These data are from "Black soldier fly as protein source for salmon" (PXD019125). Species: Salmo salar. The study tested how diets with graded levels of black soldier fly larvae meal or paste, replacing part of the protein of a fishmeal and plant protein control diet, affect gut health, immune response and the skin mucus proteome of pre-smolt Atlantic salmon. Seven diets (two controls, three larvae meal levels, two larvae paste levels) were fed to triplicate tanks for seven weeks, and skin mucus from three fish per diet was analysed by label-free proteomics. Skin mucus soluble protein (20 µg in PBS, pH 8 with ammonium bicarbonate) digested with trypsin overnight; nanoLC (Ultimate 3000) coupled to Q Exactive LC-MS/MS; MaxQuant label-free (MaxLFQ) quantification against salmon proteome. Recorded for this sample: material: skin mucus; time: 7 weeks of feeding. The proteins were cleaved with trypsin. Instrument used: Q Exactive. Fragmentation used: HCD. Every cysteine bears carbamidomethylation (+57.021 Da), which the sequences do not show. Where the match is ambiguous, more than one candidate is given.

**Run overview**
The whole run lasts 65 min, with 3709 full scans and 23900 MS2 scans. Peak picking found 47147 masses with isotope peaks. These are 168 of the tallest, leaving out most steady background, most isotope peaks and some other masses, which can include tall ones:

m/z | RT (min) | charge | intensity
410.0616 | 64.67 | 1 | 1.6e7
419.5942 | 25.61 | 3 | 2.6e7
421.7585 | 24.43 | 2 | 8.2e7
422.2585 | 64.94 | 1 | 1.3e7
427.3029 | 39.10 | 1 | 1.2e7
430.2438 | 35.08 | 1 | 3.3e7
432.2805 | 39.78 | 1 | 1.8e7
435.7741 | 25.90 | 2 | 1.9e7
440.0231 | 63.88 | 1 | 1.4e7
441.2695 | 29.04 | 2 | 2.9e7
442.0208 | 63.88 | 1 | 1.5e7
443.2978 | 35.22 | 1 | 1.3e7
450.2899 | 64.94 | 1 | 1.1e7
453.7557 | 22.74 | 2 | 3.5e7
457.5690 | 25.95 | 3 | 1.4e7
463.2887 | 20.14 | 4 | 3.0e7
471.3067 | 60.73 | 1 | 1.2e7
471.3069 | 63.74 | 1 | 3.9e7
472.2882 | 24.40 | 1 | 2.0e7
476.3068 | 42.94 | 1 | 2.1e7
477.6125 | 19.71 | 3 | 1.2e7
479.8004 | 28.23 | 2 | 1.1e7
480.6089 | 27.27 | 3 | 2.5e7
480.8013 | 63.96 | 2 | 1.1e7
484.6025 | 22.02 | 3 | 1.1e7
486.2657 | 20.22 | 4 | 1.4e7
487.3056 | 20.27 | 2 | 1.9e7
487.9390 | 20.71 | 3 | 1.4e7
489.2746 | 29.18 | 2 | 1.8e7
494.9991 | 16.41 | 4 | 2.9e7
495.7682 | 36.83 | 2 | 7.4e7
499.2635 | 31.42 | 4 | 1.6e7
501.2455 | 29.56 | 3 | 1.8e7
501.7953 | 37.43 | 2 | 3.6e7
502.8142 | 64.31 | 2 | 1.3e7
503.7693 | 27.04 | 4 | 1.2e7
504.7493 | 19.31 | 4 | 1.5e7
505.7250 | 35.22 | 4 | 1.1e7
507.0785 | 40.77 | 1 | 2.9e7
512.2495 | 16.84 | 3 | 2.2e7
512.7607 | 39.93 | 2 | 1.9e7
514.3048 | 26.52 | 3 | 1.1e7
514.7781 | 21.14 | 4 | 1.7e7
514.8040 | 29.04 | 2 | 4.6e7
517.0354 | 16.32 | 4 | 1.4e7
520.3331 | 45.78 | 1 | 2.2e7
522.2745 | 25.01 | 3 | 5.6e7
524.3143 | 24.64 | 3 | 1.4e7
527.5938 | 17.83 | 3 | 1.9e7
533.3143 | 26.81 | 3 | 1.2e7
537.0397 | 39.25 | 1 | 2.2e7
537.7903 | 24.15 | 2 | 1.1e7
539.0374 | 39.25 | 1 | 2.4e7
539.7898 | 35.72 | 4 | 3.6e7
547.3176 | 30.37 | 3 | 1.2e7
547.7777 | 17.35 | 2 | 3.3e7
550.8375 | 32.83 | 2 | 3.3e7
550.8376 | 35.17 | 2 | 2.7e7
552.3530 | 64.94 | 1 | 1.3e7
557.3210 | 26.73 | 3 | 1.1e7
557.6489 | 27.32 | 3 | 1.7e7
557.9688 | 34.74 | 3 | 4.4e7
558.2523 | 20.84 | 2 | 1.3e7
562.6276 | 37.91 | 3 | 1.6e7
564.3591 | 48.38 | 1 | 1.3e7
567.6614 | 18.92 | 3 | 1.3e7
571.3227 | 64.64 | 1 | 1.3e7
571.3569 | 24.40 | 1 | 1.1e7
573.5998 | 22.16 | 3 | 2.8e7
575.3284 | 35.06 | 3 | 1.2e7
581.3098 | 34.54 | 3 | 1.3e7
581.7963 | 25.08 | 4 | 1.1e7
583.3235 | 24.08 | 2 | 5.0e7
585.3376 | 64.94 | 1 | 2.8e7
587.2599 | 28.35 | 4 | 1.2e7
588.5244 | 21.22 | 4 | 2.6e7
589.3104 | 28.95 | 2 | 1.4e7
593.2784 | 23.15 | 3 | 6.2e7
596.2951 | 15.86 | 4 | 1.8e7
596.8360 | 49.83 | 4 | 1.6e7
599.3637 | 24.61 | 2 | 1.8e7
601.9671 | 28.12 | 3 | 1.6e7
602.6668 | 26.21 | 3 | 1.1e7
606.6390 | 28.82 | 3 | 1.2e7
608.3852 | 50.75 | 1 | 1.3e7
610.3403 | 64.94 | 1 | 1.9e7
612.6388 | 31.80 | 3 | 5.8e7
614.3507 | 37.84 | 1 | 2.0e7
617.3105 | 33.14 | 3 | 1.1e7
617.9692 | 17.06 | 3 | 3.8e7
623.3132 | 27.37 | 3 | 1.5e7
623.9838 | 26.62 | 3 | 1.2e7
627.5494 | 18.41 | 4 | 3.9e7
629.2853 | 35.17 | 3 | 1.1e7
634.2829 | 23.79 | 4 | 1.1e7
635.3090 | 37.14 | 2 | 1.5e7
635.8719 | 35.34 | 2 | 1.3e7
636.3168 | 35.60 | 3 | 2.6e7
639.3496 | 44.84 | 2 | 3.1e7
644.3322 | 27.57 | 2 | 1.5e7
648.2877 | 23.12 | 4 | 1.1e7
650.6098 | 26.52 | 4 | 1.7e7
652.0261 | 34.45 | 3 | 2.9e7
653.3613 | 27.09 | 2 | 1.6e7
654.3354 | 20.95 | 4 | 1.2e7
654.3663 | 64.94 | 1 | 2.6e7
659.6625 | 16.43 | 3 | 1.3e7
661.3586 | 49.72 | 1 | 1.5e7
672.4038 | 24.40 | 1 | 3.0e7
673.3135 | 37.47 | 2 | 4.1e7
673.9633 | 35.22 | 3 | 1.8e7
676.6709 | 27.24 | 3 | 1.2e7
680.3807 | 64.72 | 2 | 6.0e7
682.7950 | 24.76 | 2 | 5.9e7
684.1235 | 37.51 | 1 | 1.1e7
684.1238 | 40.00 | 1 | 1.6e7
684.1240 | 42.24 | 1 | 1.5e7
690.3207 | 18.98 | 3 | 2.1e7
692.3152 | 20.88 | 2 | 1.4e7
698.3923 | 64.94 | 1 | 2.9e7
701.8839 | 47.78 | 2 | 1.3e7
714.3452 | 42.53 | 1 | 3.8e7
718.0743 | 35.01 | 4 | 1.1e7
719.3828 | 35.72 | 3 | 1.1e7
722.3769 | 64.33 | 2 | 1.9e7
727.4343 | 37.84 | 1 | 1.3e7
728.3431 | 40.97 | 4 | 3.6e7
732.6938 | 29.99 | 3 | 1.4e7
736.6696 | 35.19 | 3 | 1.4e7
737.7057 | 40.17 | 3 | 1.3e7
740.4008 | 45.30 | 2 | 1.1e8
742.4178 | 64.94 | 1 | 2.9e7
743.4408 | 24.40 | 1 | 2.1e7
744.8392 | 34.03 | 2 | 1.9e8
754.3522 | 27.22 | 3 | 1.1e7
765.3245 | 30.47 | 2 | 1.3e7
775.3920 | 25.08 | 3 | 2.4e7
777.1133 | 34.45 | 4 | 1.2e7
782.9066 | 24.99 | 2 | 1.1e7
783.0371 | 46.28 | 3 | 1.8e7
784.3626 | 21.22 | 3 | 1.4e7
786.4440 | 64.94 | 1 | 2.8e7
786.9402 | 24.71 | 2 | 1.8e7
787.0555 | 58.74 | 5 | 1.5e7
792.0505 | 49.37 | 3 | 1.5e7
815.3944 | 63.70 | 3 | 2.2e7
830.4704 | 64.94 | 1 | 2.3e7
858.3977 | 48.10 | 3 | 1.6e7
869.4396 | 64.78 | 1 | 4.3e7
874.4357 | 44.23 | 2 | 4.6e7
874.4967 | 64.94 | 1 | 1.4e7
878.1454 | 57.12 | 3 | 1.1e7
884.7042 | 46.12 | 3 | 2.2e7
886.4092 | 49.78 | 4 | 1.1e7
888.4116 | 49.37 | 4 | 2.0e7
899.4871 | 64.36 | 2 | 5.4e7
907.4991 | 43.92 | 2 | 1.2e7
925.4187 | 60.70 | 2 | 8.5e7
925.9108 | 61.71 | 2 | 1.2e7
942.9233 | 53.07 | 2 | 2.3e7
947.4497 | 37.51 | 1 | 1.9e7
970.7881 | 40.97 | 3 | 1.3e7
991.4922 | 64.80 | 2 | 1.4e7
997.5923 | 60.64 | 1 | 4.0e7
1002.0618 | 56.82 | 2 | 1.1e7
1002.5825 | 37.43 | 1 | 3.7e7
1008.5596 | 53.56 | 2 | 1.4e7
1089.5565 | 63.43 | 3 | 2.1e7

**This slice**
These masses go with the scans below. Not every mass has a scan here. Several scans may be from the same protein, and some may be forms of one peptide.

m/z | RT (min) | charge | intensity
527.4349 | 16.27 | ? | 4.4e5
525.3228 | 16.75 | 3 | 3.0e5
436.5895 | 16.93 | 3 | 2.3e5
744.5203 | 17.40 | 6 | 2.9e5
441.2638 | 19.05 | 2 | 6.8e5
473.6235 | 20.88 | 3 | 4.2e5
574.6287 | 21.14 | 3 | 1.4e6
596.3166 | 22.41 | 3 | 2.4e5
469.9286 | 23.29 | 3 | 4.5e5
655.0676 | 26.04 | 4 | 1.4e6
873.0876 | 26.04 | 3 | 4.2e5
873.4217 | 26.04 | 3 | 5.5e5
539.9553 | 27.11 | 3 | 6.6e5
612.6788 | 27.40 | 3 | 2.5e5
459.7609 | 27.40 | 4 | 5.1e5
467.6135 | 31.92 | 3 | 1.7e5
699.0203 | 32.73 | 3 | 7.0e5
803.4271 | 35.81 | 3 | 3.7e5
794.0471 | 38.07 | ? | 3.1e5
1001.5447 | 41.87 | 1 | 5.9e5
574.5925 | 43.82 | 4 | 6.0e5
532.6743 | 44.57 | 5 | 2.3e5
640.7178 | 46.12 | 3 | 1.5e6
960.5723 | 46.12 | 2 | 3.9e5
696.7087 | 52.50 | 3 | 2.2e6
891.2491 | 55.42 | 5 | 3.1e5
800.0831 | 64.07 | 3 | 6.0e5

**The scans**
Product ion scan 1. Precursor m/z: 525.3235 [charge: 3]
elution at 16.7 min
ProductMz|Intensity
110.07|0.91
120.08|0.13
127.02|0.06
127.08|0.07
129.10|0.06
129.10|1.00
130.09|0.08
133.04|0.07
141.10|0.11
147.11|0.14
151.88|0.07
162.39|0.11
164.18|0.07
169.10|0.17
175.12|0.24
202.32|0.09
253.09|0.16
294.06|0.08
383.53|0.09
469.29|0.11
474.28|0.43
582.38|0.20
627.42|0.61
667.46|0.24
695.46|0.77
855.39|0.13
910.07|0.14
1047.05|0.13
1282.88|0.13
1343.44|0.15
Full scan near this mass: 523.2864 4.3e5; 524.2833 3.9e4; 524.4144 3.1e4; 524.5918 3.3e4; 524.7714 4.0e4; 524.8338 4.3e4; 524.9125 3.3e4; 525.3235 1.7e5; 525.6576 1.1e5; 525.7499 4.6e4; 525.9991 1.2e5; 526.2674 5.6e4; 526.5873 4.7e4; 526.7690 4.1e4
Matched peaks:
147.11	y1
627.42	y6
469.29	b4
582.38	b5
695.46	b6
474.28	b8++
129.10	y1-H2O
130.09	y1-NH3
667.46	a6
141.10	internal PA-CO
169.10	internal PA
253.09	internal HD
110.07	imm(H)
Plausible peptides:
1) RQAILLHDPAIKAK 90%

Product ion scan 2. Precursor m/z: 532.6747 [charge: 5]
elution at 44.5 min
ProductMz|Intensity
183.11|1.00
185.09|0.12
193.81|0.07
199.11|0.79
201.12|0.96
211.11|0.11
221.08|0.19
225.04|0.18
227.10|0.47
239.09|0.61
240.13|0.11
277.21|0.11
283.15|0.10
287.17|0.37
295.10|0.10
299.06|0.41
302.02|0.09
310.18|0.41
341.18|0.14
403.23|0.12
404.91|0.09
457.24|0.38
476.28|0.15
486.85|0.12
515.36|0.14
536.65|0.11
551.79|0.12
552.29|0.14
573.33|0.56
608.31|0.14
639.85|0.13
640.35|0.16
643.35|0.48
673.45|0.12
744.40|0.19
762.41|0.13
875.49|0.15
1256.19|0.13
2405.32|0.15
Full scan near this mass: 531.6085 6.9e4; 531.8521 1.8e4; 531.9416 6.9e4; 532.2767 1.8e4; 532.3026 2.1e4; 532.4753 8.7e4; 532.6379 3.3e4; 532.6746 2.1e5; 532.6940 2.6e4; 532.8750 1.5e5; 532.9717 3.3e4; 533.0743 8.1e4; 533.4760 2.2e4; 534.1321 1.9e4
Matched peaks: -
Plausible peptides: no peptide assigned

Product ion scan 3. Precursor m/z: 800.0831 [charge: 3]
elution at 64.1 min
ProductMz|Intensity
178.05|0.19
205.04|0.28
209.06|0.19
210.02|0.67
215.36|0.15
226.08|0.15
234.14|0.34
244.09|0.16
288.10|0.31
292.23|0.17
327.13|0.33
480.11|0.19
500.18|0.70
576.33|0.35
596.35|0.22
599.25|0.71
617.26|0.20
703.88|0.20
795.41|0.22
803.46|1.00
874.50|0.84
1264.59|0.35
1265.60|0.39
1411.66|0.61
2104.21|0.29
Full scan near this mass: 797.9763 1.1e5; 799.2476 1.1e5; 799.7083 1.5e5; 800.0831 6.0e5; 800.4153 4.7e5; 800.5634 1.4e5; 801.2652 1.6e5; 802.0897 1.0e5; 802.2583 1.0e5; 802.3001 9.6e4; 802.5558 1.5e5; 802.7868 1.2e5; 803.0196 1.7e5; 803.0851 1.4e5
Matched peaks:
234.14	y2
576.33	y6
803.46	y9
874.50	y10
288.10	b2
617.26	b5
1264.59	b11
1411.66	b12
500.18	b4-H2O
599.25	b5-H2O
226.08	internal NE-H2O
244.09	internal NE
1265.60	b11 isotope
Plausible peptides:
1) (+42.01)-MNETVISFGKDFLAGGISAAISK 90%

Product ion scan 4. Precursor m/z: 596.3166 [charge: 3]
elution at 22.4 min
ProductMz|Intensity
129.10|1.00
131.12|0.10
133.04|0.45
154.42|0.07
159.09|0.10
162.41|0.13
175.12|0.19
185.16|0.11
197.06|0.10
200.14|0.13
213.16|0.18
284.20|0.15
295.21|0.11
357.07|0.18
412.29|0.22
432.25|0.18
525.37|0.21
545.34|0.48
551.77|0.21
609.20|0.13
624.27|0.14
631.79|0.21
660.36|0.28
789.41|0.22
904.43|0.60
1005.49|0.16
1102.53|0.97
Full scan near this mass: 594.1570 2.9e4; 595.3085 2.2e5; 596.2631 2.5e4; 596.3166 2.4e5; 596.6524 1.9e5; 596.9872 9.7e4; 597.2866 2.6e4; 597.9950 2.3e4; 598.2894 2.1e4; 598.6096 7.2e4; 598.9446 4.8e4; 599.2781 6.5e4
Matched peaks:
175.12	y1
432.25	y3
545.34	y4
660.36	y5
789.41	y6
904.43	y7
1005.49	y8
1102.53	y9
551.77	y9++
631.79	y10++
200.14	b2
412.29	b4
525.37	b5
295.21	b3-H2O
185.16	internal IV-CO
213.16	internal IV
284.20	internal AIV
133.04	imm(C(cam))
Plausible peptides:
1) KAIVICPTDEDLKER 99%

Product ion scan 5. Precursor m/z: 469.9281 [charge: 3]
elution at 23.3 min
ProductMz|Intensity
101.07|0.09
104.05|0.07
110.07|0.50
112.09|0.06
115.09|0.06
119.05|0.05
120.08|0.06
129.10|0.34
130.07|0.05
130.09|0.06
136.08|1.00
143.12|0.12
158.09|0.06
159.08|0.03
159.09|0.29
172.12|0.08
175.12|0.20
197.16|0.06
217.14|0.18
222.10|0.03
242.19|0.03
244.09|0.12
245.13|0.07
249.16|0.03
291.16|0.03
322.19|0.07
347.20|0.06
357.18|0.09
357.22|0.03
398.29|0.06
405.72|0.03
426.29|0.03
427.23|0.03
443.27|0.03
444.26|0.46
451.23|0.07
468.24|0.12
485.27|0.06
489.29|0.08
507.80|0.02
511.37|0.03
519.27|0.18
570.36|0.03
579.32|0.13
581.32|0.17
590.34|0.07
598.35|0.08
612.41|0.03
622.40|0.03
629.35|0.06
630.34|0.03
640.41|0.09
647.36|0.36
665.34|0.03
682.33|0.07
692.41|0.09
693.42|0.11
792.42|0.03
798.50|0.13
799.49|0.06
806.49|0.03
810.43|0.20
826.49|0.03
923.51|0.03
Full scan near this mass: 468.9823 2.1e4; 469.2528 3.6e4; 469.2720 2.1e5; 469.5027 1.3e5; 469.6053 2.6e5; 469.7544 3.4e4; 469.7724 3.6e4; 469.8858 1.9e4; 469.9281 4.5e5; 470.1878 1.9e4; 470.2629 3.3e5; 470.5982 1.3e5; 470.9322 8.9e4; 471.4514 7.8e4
Matched peaks:
489.29	y3
590.34	y4
647.36	y5
810.43	y6
405.72	y6++
923.51	y7
427.23	y10+++
242.19	b2
357.22	b3
485.27	b4
598.35	b5
129.10	y1-H2O
130.09	y1-NH3
629.35	y5-H2O
792.42	y6-H2O
468.24	b4-NH3
581.32	b5-NH3
570.36	a5
357.18	internal LDQ
101.07	imm(Q)
112.09	imm(R-NH3)
136.08	imm(Y)
159.09	imm(W)
Plausible peptides:
1) KLDQLYGTWRK 99%
Likely interfering peptide: RVGIITWHPTAR/3 at m/z 469.61, with y1 175.12, y3 347.20, y4 444.26, b6 640.41, b7 826.49

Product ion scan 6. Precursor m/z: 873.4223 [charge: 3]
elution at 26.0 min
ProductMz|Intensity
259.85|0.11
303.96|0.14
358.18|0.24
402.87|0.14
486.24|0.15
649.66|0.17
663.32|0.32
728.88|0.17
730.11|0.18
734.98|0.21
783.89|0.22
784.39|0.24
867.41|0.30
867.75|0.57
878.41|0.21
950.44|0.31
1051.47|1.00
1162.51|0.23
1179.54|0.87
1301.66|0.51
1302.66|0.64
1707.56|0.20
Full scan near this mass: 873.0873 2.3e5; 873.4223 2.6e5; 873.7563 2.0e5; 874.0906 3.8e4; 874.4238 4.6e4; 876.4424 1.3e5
Matched peaks:
663.32	y6
950.44	y9
1051.47	y10
1179.54	y11
358.18	b3
486.24	b4
1301.66	b13
783.89	b15++
1162.51	y11-NH3
867.41	p-NH3+++
784.39	b15++ isotope
867.75	p-NH3+++ isotope
1302.66	b13 isotope
Plausible peptides:
1) NSRQPYAVSGLAGHQTSAESWGTGR selected as M+1 90%

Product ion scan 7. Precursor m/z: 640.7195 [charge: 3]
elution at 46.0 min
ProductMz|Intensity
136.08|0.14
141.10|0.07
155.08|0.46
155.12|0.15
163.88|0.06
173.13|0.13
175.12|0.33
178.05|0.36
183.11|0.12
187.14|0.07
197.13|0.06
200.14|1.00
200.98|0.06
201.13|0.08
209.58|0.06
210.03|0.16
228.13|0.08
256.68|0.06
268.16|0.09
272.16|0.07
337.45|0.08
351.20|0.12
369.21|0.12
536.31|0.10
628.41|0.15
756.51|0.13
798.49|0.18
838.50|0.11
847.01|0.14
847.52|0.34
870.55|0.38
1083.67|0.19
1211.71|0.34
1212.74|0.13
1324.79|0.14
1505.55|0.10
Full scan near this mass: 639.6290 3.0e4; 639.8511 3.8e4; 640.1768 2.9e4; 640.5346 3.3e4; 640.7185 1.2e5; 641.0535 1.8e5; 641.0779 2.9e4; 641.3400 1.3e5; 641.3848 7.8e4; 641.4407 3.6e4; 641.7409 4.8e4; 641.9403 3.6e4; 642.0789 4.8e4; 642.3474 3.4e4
Matched peaks:
175.12	y1
628.41	y5
756.51	y6
870.55	y7
1083.67	y9
1211.71	y10
1324.79	y11
798.49	y14++
847.01	y15++
228.13	b2
838.50	y15-NH3++
200.14	a2
155.08	internal PG
268.16	internal IPG
272.16	internal GIT
369.21	internal PGIT
Plausible peptides:
1) NIPGITLQNVNKLNLLR 99%

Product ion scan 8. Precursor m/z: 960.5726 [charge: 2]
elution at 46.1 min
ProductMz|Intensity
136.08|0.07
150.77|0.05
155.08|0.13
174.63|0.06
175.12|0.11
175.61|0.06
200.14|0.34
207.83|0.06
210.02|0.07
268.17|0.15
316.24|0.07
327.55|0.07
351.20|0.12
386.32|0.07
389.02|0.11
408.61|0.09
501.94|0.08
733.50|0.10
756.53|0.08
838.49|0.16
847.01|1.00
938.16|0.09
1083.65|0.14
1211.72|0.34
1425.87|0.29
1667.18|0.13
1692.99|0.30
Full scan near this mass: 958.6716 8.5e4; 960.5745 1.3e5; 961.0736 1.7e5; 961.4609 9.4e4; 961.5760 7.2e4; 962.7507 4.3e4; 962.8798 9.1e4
The same neutral mass as scan 7, in a different charge state and at about the same time. Shared peaks include that scan's y1, y9, y10 and y15++.
Matched peaks:
175.12	y1
1083.65	y9
1211.72	y10
1425.87	y12
1692.99	y15
847.01	y15++
838.49	y15-NH3++
200.14	a2
155.08	internal PG
268.17	internal IPG
Plausible peptides:
1) NIPGITLQNVNKLNLLR 90%

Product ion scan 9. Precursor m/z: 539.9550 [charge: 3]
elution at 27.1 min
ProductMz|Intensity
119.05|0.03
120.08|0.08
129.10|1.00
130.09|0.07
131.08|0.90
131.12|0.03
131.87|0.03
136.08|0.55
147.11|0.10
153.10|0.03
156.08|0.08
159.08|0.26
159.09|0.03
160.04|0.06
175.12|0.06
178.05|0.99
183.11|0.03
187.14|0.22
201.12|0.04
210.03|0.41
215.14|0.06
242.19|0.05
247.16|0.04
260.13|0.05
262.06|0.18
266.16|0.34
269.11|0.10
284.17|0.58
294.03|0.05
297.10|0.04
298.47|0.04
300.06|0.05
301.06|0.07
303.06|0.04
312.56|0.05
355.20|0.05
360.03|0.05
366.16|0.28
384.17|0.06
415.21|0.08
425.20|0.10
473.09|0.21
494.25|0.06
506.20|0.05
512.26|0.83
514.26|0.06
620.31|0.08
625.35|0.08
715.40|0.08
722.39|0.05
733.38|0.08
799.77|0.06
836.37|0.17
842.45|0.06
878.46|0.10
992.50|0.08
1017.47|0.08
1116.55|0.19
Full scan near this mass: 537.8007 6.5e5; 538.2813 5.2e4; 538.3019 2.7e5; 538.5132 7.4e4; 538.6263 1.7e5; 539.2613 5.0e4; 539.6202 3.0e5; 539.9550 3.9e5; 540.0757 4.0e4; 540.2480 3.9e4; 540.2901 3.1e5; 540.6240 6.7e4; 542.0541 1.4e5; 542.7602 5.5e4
Matched peaks:
147.11	y1
284.17	y2
415.21	y3
512.26	y4
625.35	y5
1017.47	y8
1116.55	y9
159.08	b2
260.13	b3
715.40	b7
878.46	b8
992.50	b9
129.10	y1-H2O
130.09	y1-NH3
266.16	y2-H2O
494.25	y4-H2O
355.20	b4-H2O
131.08	a2
187.14	internal TL-CO
215.14	internal TL
242.19	internal LK
269.11	internal MH
366.16	internal PMH
136.08	imm(Y)
Plausible peptides:
1) SATLKVDYNLPMHK selected as M+1 99%

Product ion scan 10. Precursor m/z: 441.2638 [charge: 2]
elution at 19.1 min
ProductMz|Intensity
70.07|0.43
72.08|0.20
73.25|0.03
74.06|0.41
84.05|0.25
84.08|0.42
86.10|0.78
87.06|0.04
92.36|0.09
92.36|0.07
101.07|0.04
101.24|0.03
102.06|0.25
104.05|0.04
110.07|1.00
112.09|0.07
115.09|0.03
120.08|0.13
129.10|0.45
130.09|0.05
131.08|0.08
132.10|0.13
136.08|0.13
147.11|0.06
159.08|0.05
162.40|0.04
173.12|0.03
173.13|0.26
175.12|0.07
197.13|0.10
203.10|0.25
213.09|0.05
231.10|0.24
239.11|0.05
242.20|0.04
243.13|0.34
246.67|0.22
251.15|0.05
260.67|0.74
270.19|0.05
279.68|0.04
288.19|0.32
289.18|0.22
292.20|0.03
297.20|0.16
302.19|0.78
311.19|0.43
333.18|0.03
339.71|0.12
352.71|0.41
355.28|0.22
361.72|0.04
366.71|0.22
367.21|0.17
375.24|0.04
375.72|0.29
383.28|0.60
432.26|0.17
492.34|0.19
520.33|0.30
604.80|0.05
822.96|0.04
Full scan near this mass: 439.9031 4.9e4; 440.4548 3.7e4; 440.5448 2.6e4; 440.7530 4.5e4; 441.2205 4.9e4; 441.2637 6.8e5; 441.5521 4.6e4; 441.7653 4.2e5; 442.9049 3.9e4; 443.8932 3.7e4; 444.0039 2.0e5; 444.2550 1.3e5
Matched peaks: -
Plausible peptides: no confident match

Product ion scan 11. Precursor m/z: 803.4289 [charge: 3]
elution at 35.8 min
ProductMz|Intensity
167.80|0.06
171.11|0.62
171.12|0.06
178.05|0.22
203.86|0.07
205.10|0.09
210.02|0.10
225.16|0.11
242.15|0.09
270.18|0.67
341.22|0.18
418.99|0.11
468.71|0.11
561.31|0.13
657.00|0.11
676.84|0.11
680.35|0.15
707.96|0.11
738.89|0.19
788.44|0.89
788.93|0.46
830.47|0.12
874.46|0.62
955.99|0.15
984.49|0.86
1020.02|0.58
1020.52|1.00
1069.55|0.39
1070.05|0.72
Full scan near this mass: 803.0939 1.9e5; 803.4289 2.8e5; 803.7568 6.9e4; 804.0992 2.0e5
Matched peaks:
738.89	y14++
788.44	y15++
874.46	y17++
955.99	y18++
984.49	y19++
1020.02	y20++
1069.55	y21++
171.11	b2
270.18	b3
830.47	y8-NH3
341.22	internal AVVA
1020.52	y20++ isotope
1070.05	y21++ isotope
Plausible peptides:
1) VAVVAGYGDVGKGCVQALRGFGAR selected as M+1 90%

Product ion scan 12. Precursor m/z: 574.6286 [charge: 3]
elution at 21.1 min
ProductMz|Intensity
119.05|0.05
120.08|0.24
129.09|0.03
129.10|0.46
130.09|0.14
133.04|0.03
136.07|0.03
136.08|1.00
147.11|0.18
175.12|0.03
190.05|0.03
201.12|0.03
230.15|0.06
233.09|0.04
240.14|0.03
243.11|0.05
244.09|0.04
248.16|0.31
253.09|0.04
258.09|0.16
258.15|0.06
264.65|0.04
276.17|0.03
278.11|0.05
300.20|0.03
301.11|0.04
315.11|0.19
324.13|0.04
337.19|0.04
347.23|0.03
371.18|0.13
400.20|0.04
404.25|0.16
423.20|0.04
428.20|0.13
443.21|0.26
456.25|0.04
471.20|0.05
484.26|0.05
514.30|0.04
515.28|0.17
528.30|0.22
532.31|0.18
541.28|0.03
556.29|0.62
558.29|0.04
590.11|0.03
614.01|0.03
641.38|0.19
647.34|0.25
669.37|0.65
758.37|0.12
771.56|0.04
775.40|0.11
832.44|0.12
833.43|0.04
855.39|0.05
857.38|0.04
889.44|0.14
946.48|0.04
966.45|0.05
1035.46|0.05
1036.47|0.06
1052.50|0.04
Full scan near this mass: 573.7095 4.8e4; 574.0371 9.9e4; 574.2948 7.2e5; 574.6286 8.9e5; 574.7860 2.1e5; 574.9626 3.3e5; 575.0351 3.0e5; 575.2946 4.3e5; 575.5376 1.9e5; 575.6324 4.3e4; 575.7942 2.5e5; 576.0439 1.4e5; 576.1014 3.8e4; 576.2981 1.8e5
Matched peaks:
147.11	y1
248.16	y2
347.23	y3
404.25	y4
532.31	y5
647.34	y6
775.40	y7
889.44	y8
1052.50	y9
443.21	b4
556.29	b5
669.37	b6
832.44	b7
946.48	b8
129.10	y1-H2O
130.09	y1-NH3
230.15	y2-H2O
514.30	y5-H2O
515.28	y5-NH3
258.15	y5-NH3++
758.37	y7-NH3
528.30	a5
641.38	a6
201.12	internal VT
243.11	internal NQ
244.09	internal QD
258.09	internal PC
278.11	internal YN
301.11	internal DQG
315.11	internal GPC
371.18	internal PCI
428.20	internal GPCI
484.26	internal PCII
133.04	imm(C(cam))
136.08	imm(Y)
Plausible peptides:
1) KGPCIIYNQDQGVTK selected as M+1 99%

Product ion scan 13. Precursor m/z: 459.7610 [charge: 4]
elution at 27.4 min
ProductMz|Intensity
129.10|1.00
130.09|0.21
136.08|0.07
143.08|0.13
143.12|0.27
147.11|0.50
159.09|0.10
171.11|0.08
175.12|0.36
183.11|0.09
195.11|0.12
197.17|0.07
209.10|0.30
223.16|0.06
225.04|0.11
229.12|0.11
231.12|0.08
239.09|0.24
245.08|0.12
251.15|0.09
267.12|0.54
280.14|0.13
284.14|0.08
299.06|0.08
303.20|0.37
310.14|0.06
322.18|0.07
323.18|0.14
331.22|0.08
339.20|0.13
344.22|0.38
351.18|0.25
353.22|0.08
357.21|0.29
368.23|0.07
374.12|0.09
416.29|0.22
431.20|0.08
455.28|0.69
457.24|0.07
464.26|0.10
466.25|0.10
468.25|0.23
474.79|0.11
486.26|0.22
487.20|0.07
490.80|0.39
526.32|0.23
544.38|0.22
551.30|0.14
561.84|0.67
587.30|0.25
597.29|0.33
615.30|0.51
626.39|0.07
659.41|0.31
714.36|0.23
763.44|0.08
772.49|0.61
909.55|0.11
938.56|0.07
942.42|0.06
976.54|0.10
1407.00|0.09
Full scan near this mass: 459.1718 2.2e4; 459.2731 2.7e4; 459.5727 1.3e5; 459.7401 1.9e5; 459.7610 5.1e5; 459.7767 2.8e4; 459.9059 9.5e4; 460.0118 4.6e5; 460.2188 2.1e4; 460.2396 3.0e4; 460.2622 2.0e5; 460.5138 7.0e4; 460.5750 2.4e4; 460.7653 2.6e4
Matched peaks:
147.11	y1
303.20	y3
416.29	y4
544.38	y5
659.41	y6
772.49	y7
909.55	y8
455.28	y8++
490.80	y9++
526.32	y10++
561.84	y11++
357.21	b3
486.26	b4
615.30	b5
714.36	b6
129.10	y1-H2O
130.09	y1-NH3
339.20	b3-H2O
468.25	b4-H2O
597.29	b5-H2O
587.30	a5
143.08	internal AA
143.12	internal VA-CO
171.11	internal VA
209.10	internal AH
223.16	internal HL-CO
229.12	internal LD
245.08	internal DE
251.15	internal HL
280.14	internal AAH
322.18	internal AHL
351.18	internal AAAH
374.12	internal DEE
Plausible peptides:
1) KLDEEVAAAHLDKLGVK 99%

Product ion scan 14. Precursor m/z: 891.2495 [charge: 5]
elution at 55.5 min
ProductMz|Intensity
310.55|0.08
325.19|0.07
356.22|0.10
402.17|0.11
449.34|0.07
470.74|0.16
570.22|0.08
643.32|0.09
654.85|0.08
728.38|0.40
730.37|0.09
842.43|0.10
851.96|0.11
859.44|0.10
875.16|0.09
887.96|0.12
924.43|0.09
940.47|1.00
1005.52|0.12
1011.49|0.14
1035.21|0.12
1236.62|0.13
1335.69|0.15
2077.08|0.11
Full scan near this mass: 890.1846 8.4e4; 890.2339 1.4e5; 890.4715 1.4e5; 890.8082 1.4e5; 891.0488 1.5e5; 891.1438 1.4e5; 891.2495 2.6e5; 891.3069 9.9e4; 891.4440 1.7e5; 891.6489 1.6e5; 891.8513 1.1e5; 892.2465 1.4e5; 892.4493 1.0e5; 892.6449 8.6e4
Matched peaks:
728.38	y6
940.47	y8
470.74	y8++
1011.49	y9
1335.69	y12
1236.62	y22-NH3++
325.19	internal PNL
Plausible peptides:
1) KAFAADKAVQELAQEDFVMLNLIHETSDPNLAPDGHYVPR selected as M+2 55%
2) other 45%

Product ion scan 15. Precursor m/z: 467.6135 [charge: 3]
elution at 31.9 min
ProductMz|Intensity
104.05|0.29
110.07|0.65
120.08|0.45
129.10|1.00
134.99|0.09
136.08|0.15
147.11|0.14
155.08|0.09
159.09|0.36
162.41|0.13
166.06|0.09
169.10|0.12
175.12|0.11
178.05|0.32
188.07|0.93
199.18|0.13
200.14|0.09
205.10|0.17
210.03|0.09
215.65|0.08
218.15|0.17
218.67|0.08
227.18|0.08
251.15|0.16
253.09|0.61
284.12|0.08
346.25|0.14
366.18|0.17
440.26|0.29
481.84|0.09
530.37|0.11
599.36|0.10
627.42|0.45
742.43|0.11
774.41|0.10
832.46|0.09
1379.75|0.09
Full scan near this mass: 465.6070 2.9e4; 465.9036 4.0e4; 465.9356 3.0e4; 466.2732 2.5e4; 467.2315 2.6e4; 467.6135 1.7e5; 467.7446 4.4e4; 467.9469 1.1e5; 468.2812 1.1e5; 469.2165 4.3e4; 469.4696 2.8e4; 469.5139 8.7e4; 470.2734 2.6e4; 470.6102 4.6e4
Matched peaks:
147.11	y1
218.15	y2
346.25	y3
530.37	y5
627.42	y6
440.26	y8++
774.41	b7
129.10	y1-H2O
200.14	y2-H2O
155.08	a2
284.12	internal DPA
366.18	internal LHD
110.07	imm(H)
Plausible peptides:
1) (-17.03)-QAILLHDPAIKAK 99%

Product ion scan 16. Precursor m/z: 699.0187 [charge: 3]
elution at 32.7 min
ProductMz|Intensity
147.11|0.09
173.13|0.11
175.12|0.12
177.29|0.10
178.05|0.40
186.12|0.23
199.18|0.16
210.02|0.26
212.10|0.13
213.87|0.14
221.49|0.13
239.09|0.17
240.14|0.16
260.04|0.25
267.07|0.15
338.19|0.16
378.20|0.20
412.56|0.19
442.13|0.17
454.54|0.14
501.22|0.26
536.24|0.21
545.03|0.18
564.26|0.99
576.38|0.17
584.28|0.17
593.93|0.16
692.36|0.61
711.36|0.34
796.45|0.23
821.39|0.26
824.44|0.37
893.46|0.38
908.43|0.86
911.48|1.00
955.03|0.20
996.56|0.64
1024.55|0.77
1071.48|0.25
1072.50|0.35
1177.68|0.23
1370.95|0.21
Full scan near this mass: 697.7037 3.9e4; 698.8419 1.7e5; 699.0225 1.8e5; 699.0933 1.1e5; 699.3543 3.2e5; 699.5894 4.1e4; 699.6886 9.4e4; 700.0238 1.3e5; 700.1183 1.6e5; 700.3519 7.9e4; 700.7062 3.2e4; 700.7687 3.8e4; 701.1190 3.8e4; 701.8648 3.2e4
Matched peaks:
147.11	y1
378.20	y4
564.26	y6
692.36	y7
821.39	y8
908.43	y9
1071.48	y10
536.24	y10++
501.22	b4
711.36	b6
824.44	b7
911.48	b8
1024.55	b9
186.12	y2-H2O
584.28	y11-NH3++
893.46	b8-H2O
996.56	a9
Plausible peptides:
1) (+42.01)-ACARPLISIYSEKGESSGK 99%

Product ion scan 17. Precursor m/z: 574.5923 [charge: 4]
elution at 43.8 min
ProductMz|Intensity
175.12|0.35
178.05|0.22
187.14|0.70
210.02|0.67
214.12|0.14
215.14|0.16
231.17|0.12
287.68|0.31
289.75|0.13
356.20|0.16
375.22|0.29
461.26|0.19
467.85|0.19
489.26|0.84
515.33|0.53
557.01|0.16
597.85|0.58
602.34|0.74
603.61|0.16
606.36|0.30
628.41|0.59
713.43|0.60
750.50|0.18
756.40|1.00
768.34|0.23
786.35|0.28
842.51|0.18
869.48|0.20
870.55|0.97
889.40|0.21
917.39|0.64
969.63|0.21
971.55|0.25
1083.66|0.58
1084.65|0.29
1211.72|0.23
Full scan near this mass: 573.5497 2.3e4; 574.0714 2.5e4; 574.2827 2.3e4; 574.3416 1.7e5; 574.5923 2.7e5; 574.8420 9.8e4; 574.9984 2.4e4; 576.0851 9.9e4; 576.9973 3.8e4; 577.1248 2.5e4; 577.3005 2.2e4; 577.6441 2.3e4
Matched peaks:
175.12	y1
515.33	y4
628.41	y5
870.55	y7
969.63	y8
1083.66	y9
1211.72	y10
713.43	y12++
375.22	b3
489.26	b4
602.34	b5
756.40	b7
606.36	b11++
597.85	y10-NH3++
461.26	a4
187.14	internal IT-CO
214.12	internal NV
215.14	internal IT
Plausible peptides:
1) AFRNIPGITLQNVNKLNLLR selected as M+1 99%

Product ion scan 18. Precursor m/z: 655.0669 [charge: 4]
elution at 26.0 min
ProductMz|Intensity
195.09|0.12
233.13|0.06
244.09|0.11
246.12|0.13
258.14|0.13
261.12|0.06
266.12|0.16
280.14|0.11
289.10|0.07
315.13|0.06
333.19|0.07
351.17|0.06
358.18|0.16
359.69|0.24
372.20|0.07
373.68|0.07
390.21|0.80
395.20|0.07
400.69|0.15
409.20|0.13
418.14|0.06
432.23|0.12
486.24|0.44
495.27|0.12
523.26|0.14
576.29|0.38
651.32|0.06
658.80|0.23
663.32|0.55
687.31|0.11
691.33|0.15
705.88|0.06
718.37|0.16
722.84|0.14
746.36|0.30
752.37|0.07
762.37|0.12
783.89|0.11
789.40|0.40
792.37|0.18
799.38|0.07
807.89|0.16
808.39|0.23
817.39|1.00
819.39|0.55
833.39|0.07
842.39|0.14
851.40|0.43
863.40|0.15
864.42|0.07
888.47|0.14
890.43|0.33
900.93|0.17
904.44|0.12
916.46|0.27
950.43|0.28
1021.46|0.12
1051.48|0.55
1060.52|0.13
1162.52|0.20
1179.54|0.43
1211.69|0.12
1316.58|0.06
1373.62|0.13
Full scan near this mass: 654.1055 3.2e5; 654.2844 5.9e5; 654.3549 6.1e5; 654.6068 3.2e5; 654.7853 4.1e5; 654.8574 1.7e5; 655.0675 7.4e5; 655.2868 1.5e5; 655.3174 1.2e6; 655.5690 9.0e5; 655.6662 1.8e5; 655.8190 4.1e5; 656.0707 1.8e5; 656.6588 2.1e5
Matched peaks:
333.19	y3
390.21	y4
576.29	y5
663.32	y6
792.37	y7
863.40	y8
950.43	y9
1051.48	y10
1179.54	y11
1316.58	y12
658.80	y12++
1373.62	y13
687.31	y13++
722.84	y14++
807.89	y16++
851.40	y17++
900.93	y18++
358.18	b3
486.24	b4
746.36	b6
373.68	b6++
817.39	b7
409.20	b7++
916.46	b8
1060.52	b10
783.89	b15++
762.37	b22+++
372.20	y4-H2O
280.14	y5-NH3++
1162.52	y11-NH3
842.39	y17-H2O++
799.38	b7-H2O
400.69	b7-NH3++
904.44	b18-H2O++
789.40	a7
888.47	a8
195.09	internal GH
233.13	internal PY-CO
258.14	internal AVS
261.12	internal PY
266.12	internal HQ
808.39	y16++ isotope
Plausible peptides:
1) NSRQPYAVSGLAGHQTSAESWGTGR 99%

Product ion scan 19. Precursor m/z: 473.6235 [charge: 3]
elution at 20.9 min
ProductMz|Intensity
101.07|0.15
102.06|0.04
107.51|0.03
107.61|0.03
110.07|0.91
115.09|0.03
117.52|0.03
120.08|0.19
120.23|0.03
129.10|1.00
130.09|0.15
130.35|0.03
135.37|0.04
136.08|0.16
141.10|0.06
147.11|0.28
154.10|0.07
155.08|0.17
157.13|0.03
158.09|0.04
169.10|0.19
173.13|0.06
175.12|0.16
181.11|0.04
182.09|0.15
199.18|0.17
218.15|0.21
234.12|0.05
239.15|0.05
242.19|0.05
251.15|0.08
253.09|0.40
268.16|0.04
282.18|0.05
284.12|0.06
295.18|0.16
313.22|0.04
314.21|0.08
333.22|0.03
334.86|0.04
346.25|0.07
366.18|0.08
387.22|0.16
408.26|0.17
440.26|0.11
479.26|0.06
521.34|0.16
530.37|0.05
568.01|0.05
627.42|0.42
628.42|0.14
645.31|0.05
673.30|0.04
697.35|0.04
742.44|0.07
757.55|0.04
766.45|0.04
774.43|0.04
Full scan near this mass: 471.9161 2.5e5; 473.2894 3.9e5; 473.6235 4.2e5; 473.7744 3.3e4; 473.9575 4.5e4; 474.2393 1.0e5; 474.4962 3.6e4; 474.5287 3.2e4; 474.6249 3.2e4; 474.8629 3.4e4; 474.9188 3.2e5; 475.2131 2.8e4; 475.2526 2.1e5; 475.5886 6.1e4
Matched peaks:
147.11	y1
218.15	y2
346.25	y3
530.37	y5
627.42	y6
314.21	y6++
742.44	y7
440.26	y8++
129.10	y1-H2O
130.09	y1-NH3
182.09	b2-H2O
295.18	b3-H2O
408.26	b4-H2O
521.34	b5-H2O
387.22	b7-H2O++
101.07	a1
141.10	internal PA-CO
169.10	internal PA
242.19	internal IK
251.15	internal LH
253.09	internal HD
282.18	internal PAI
284.12	internal DPA
313.22	internal AIK
366.18	internal LHD
479.26	internal LLHD
110.07	imm(H)
Plausible peptides:
1) QAILLHDPAIKAK selected as M+1 99%

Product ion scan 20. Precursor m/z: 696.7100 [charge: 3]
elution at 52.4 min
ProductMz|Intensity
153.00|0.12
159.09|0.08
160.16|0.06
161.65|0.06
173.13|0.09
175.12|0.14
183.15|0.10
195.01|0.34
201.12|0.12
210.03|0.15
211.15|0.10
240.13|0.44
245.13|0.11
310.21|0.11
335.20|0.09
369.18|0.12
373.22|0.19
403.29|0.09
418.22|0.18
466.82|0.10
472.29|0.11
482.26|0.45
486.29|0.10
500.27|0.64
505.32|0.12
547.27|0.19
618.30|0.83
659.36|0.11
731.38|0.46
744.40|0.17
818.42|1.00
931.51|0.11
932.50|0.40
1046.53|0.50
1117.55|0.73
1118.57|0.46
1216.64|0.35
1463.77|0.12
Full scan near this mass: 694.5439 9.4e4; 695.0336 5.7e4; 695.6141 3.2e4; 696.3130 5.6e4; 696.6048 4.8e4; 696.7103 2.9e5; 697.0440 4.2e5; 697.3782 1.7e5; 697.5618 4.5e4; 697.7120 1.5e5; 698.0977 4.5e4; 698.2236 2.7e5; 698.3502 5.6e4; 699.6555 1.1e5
Matched peaks:
175.12	y1
418.22	y3
547.27	y4
618.30	y5
731.38	y6
818.42	y7
931.51	y8
1046.53	y9
1117.55	y10
1216.64	y11
500.27	b4
744.40	b6
369.18	b3-H2O
482.26	b4-H2O
173.13	internal IS-CO
183.15	internal LP-CO
201.12	internal IS
211.15	internal LP
245.13	internal PF
373.22	internal PFK
472.29	internal PFKV
159.09	imm(W)
Plausible peptides:
1) (+42.01)-SEKLPFKVADISLAEWGR 99%

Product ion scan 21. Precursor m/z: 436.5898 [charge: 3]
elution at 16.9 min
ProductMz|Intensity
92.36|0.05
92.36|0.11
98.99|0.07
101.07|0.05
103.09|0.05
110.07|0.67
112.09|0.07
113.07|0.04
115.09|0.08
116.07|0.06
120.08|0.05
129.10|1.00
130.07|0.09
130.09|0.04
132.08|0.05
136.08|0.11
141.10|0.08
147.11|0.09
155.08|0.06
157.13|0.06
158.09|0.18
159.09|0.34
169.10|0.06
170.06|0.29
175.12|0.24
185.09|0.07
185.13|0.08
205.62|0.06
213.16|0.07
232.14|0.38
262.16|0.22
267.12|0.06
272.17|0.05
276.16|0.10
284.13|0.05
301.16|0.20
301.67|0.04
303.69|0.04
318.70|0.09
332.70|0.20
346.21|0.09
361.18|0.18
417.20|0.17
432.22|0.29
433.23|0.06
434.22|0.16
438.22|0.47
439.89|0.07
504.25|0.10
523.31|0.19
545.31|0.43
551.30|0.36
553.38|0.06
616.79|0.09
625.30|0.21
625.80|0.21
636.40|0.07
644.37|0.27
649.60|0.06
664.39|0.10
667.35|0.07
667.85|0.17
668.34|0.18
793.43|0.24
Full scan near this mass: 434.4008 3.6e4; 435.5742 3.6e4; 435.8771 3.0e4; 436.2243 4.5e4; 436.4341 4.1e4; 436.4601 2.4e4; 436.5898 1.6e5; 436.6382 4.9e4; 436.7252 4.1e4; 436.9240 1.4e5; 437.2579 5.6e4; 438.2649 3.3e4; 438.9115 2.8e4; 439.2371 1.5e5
Matched peaks:
175.12	y1
232.14	y2
361.18	y3
432.22	y4
545.31	y5
644.37	y6
301.16	b3
438.22	b4
551.30	b5
276.16	b5++
664.39	b6
332.70	b6++
158.09	y1-NH3
523.31	a5
636.40	a6
157.13	internal LA-CO
185.13	internal LA
213.16	internal IV
110.07	imm(H)
112.09	imm(R-NH3)
Plausible peptides:
1) SGRHIIVLAEGR 99%

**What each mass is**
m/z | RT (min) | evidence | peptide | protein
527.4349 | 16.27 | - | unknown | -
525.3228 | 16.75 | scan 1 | RQAILLHDPAIKAK | rpl-4b
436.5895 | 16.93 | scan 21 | SGRHIIVLAEGR | ahcy
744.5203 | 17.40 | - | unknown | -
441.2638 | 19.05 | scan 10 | unknown | -
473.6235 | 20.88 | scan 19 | QAILLHDPAIKAK selected as M+1 | rpl-4b
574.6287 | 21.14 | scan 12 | KGPCIIYNQDQGVTK selected as M+1 | rpl-4b
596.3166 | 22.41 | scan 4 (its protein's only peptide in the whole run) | KAIVICPTDEDLKER | Heterogeneous nuclear ribonucleoprotein U-like protein 1 isoform X1 (A0A1S3RHG7) (rests on one peptide)
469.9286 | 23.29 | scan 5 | KLDQLYGTWRK | rpl-4b
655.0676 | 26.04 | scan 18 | NSRQPYAVSGLAGHQTSAESWGTGR | rpl-4b
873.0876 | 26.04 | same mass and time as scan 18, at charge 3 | NSRQPYAVSGLAGHQTSAESWGTGR | rpl-4b
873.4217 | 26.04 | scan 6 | NSRQPYAVSGLAGHQTSAESWGTGR selected as M+1 | rpl-4b
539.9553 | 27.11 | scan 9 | SATLKVDYNLPMHK selected as M+1 | rpl-4b
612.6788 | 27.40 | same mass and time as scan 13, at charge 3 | KLDEEVAAAHLDKLGVK | ahcy
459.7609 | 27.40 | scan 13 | KLDEEVAAAHLDKLGVK | ahcy
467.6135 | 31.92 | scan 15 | (-17.03)-QAILLHDPAIKAK | rpl-4b
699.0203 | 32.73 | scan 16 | (+42.01)-ACARPLISIYSEKGESSGK | rpl-4b
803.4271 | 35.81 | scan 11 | VAVVAGYGDVGKGCVQALRGFGAR selected as M+1 | ahcy
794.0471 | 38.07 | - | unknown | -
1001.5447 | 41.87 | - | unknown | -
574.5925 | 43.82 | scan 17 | AFRNIPGITLQNVNKLNLLR selected as M+1 | rpl-4b
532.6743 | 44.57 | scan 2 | unknown | -
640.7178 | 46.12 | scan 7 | NIPGITLQNVNKLNLLR | rpl-4b
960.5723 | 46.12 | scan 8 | NIPGITLQNVNKLNLLR | rpl-4b
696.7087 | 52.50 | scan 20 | (+42.01)-SEKLPFKVADISLAEWGR | ahcy
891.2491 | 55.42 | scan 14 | KAFAADKAVQELAQEDFVMLNLIHETSDPNLAPDGHYVPR selected as M+2 (uncertain) | AGR3, if the peptide is right
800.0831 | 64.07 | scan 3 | (+42.01)-MNETVISFGKDFLAGGISAAISK | ADT2

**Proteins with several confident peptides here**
- Scans 1, 5, 6, 7, 8, 9, 12, 15, 16, 17, 18 and 19: 9 peptides of Ribosomal protein L4-b (rpl-4b, B5DGC4). These scans cover residues 2-20, 47-71, 205-239, 259-283 and 337-350 of its 388 residues.
- Scans 11, 13, 20 and 21: 4 peptides of adenosylhomocysteinase (ahcy, B5DGE0). These scans cover residues 2-19, 216-239, 333-344 and 390-406 of its 433 residues.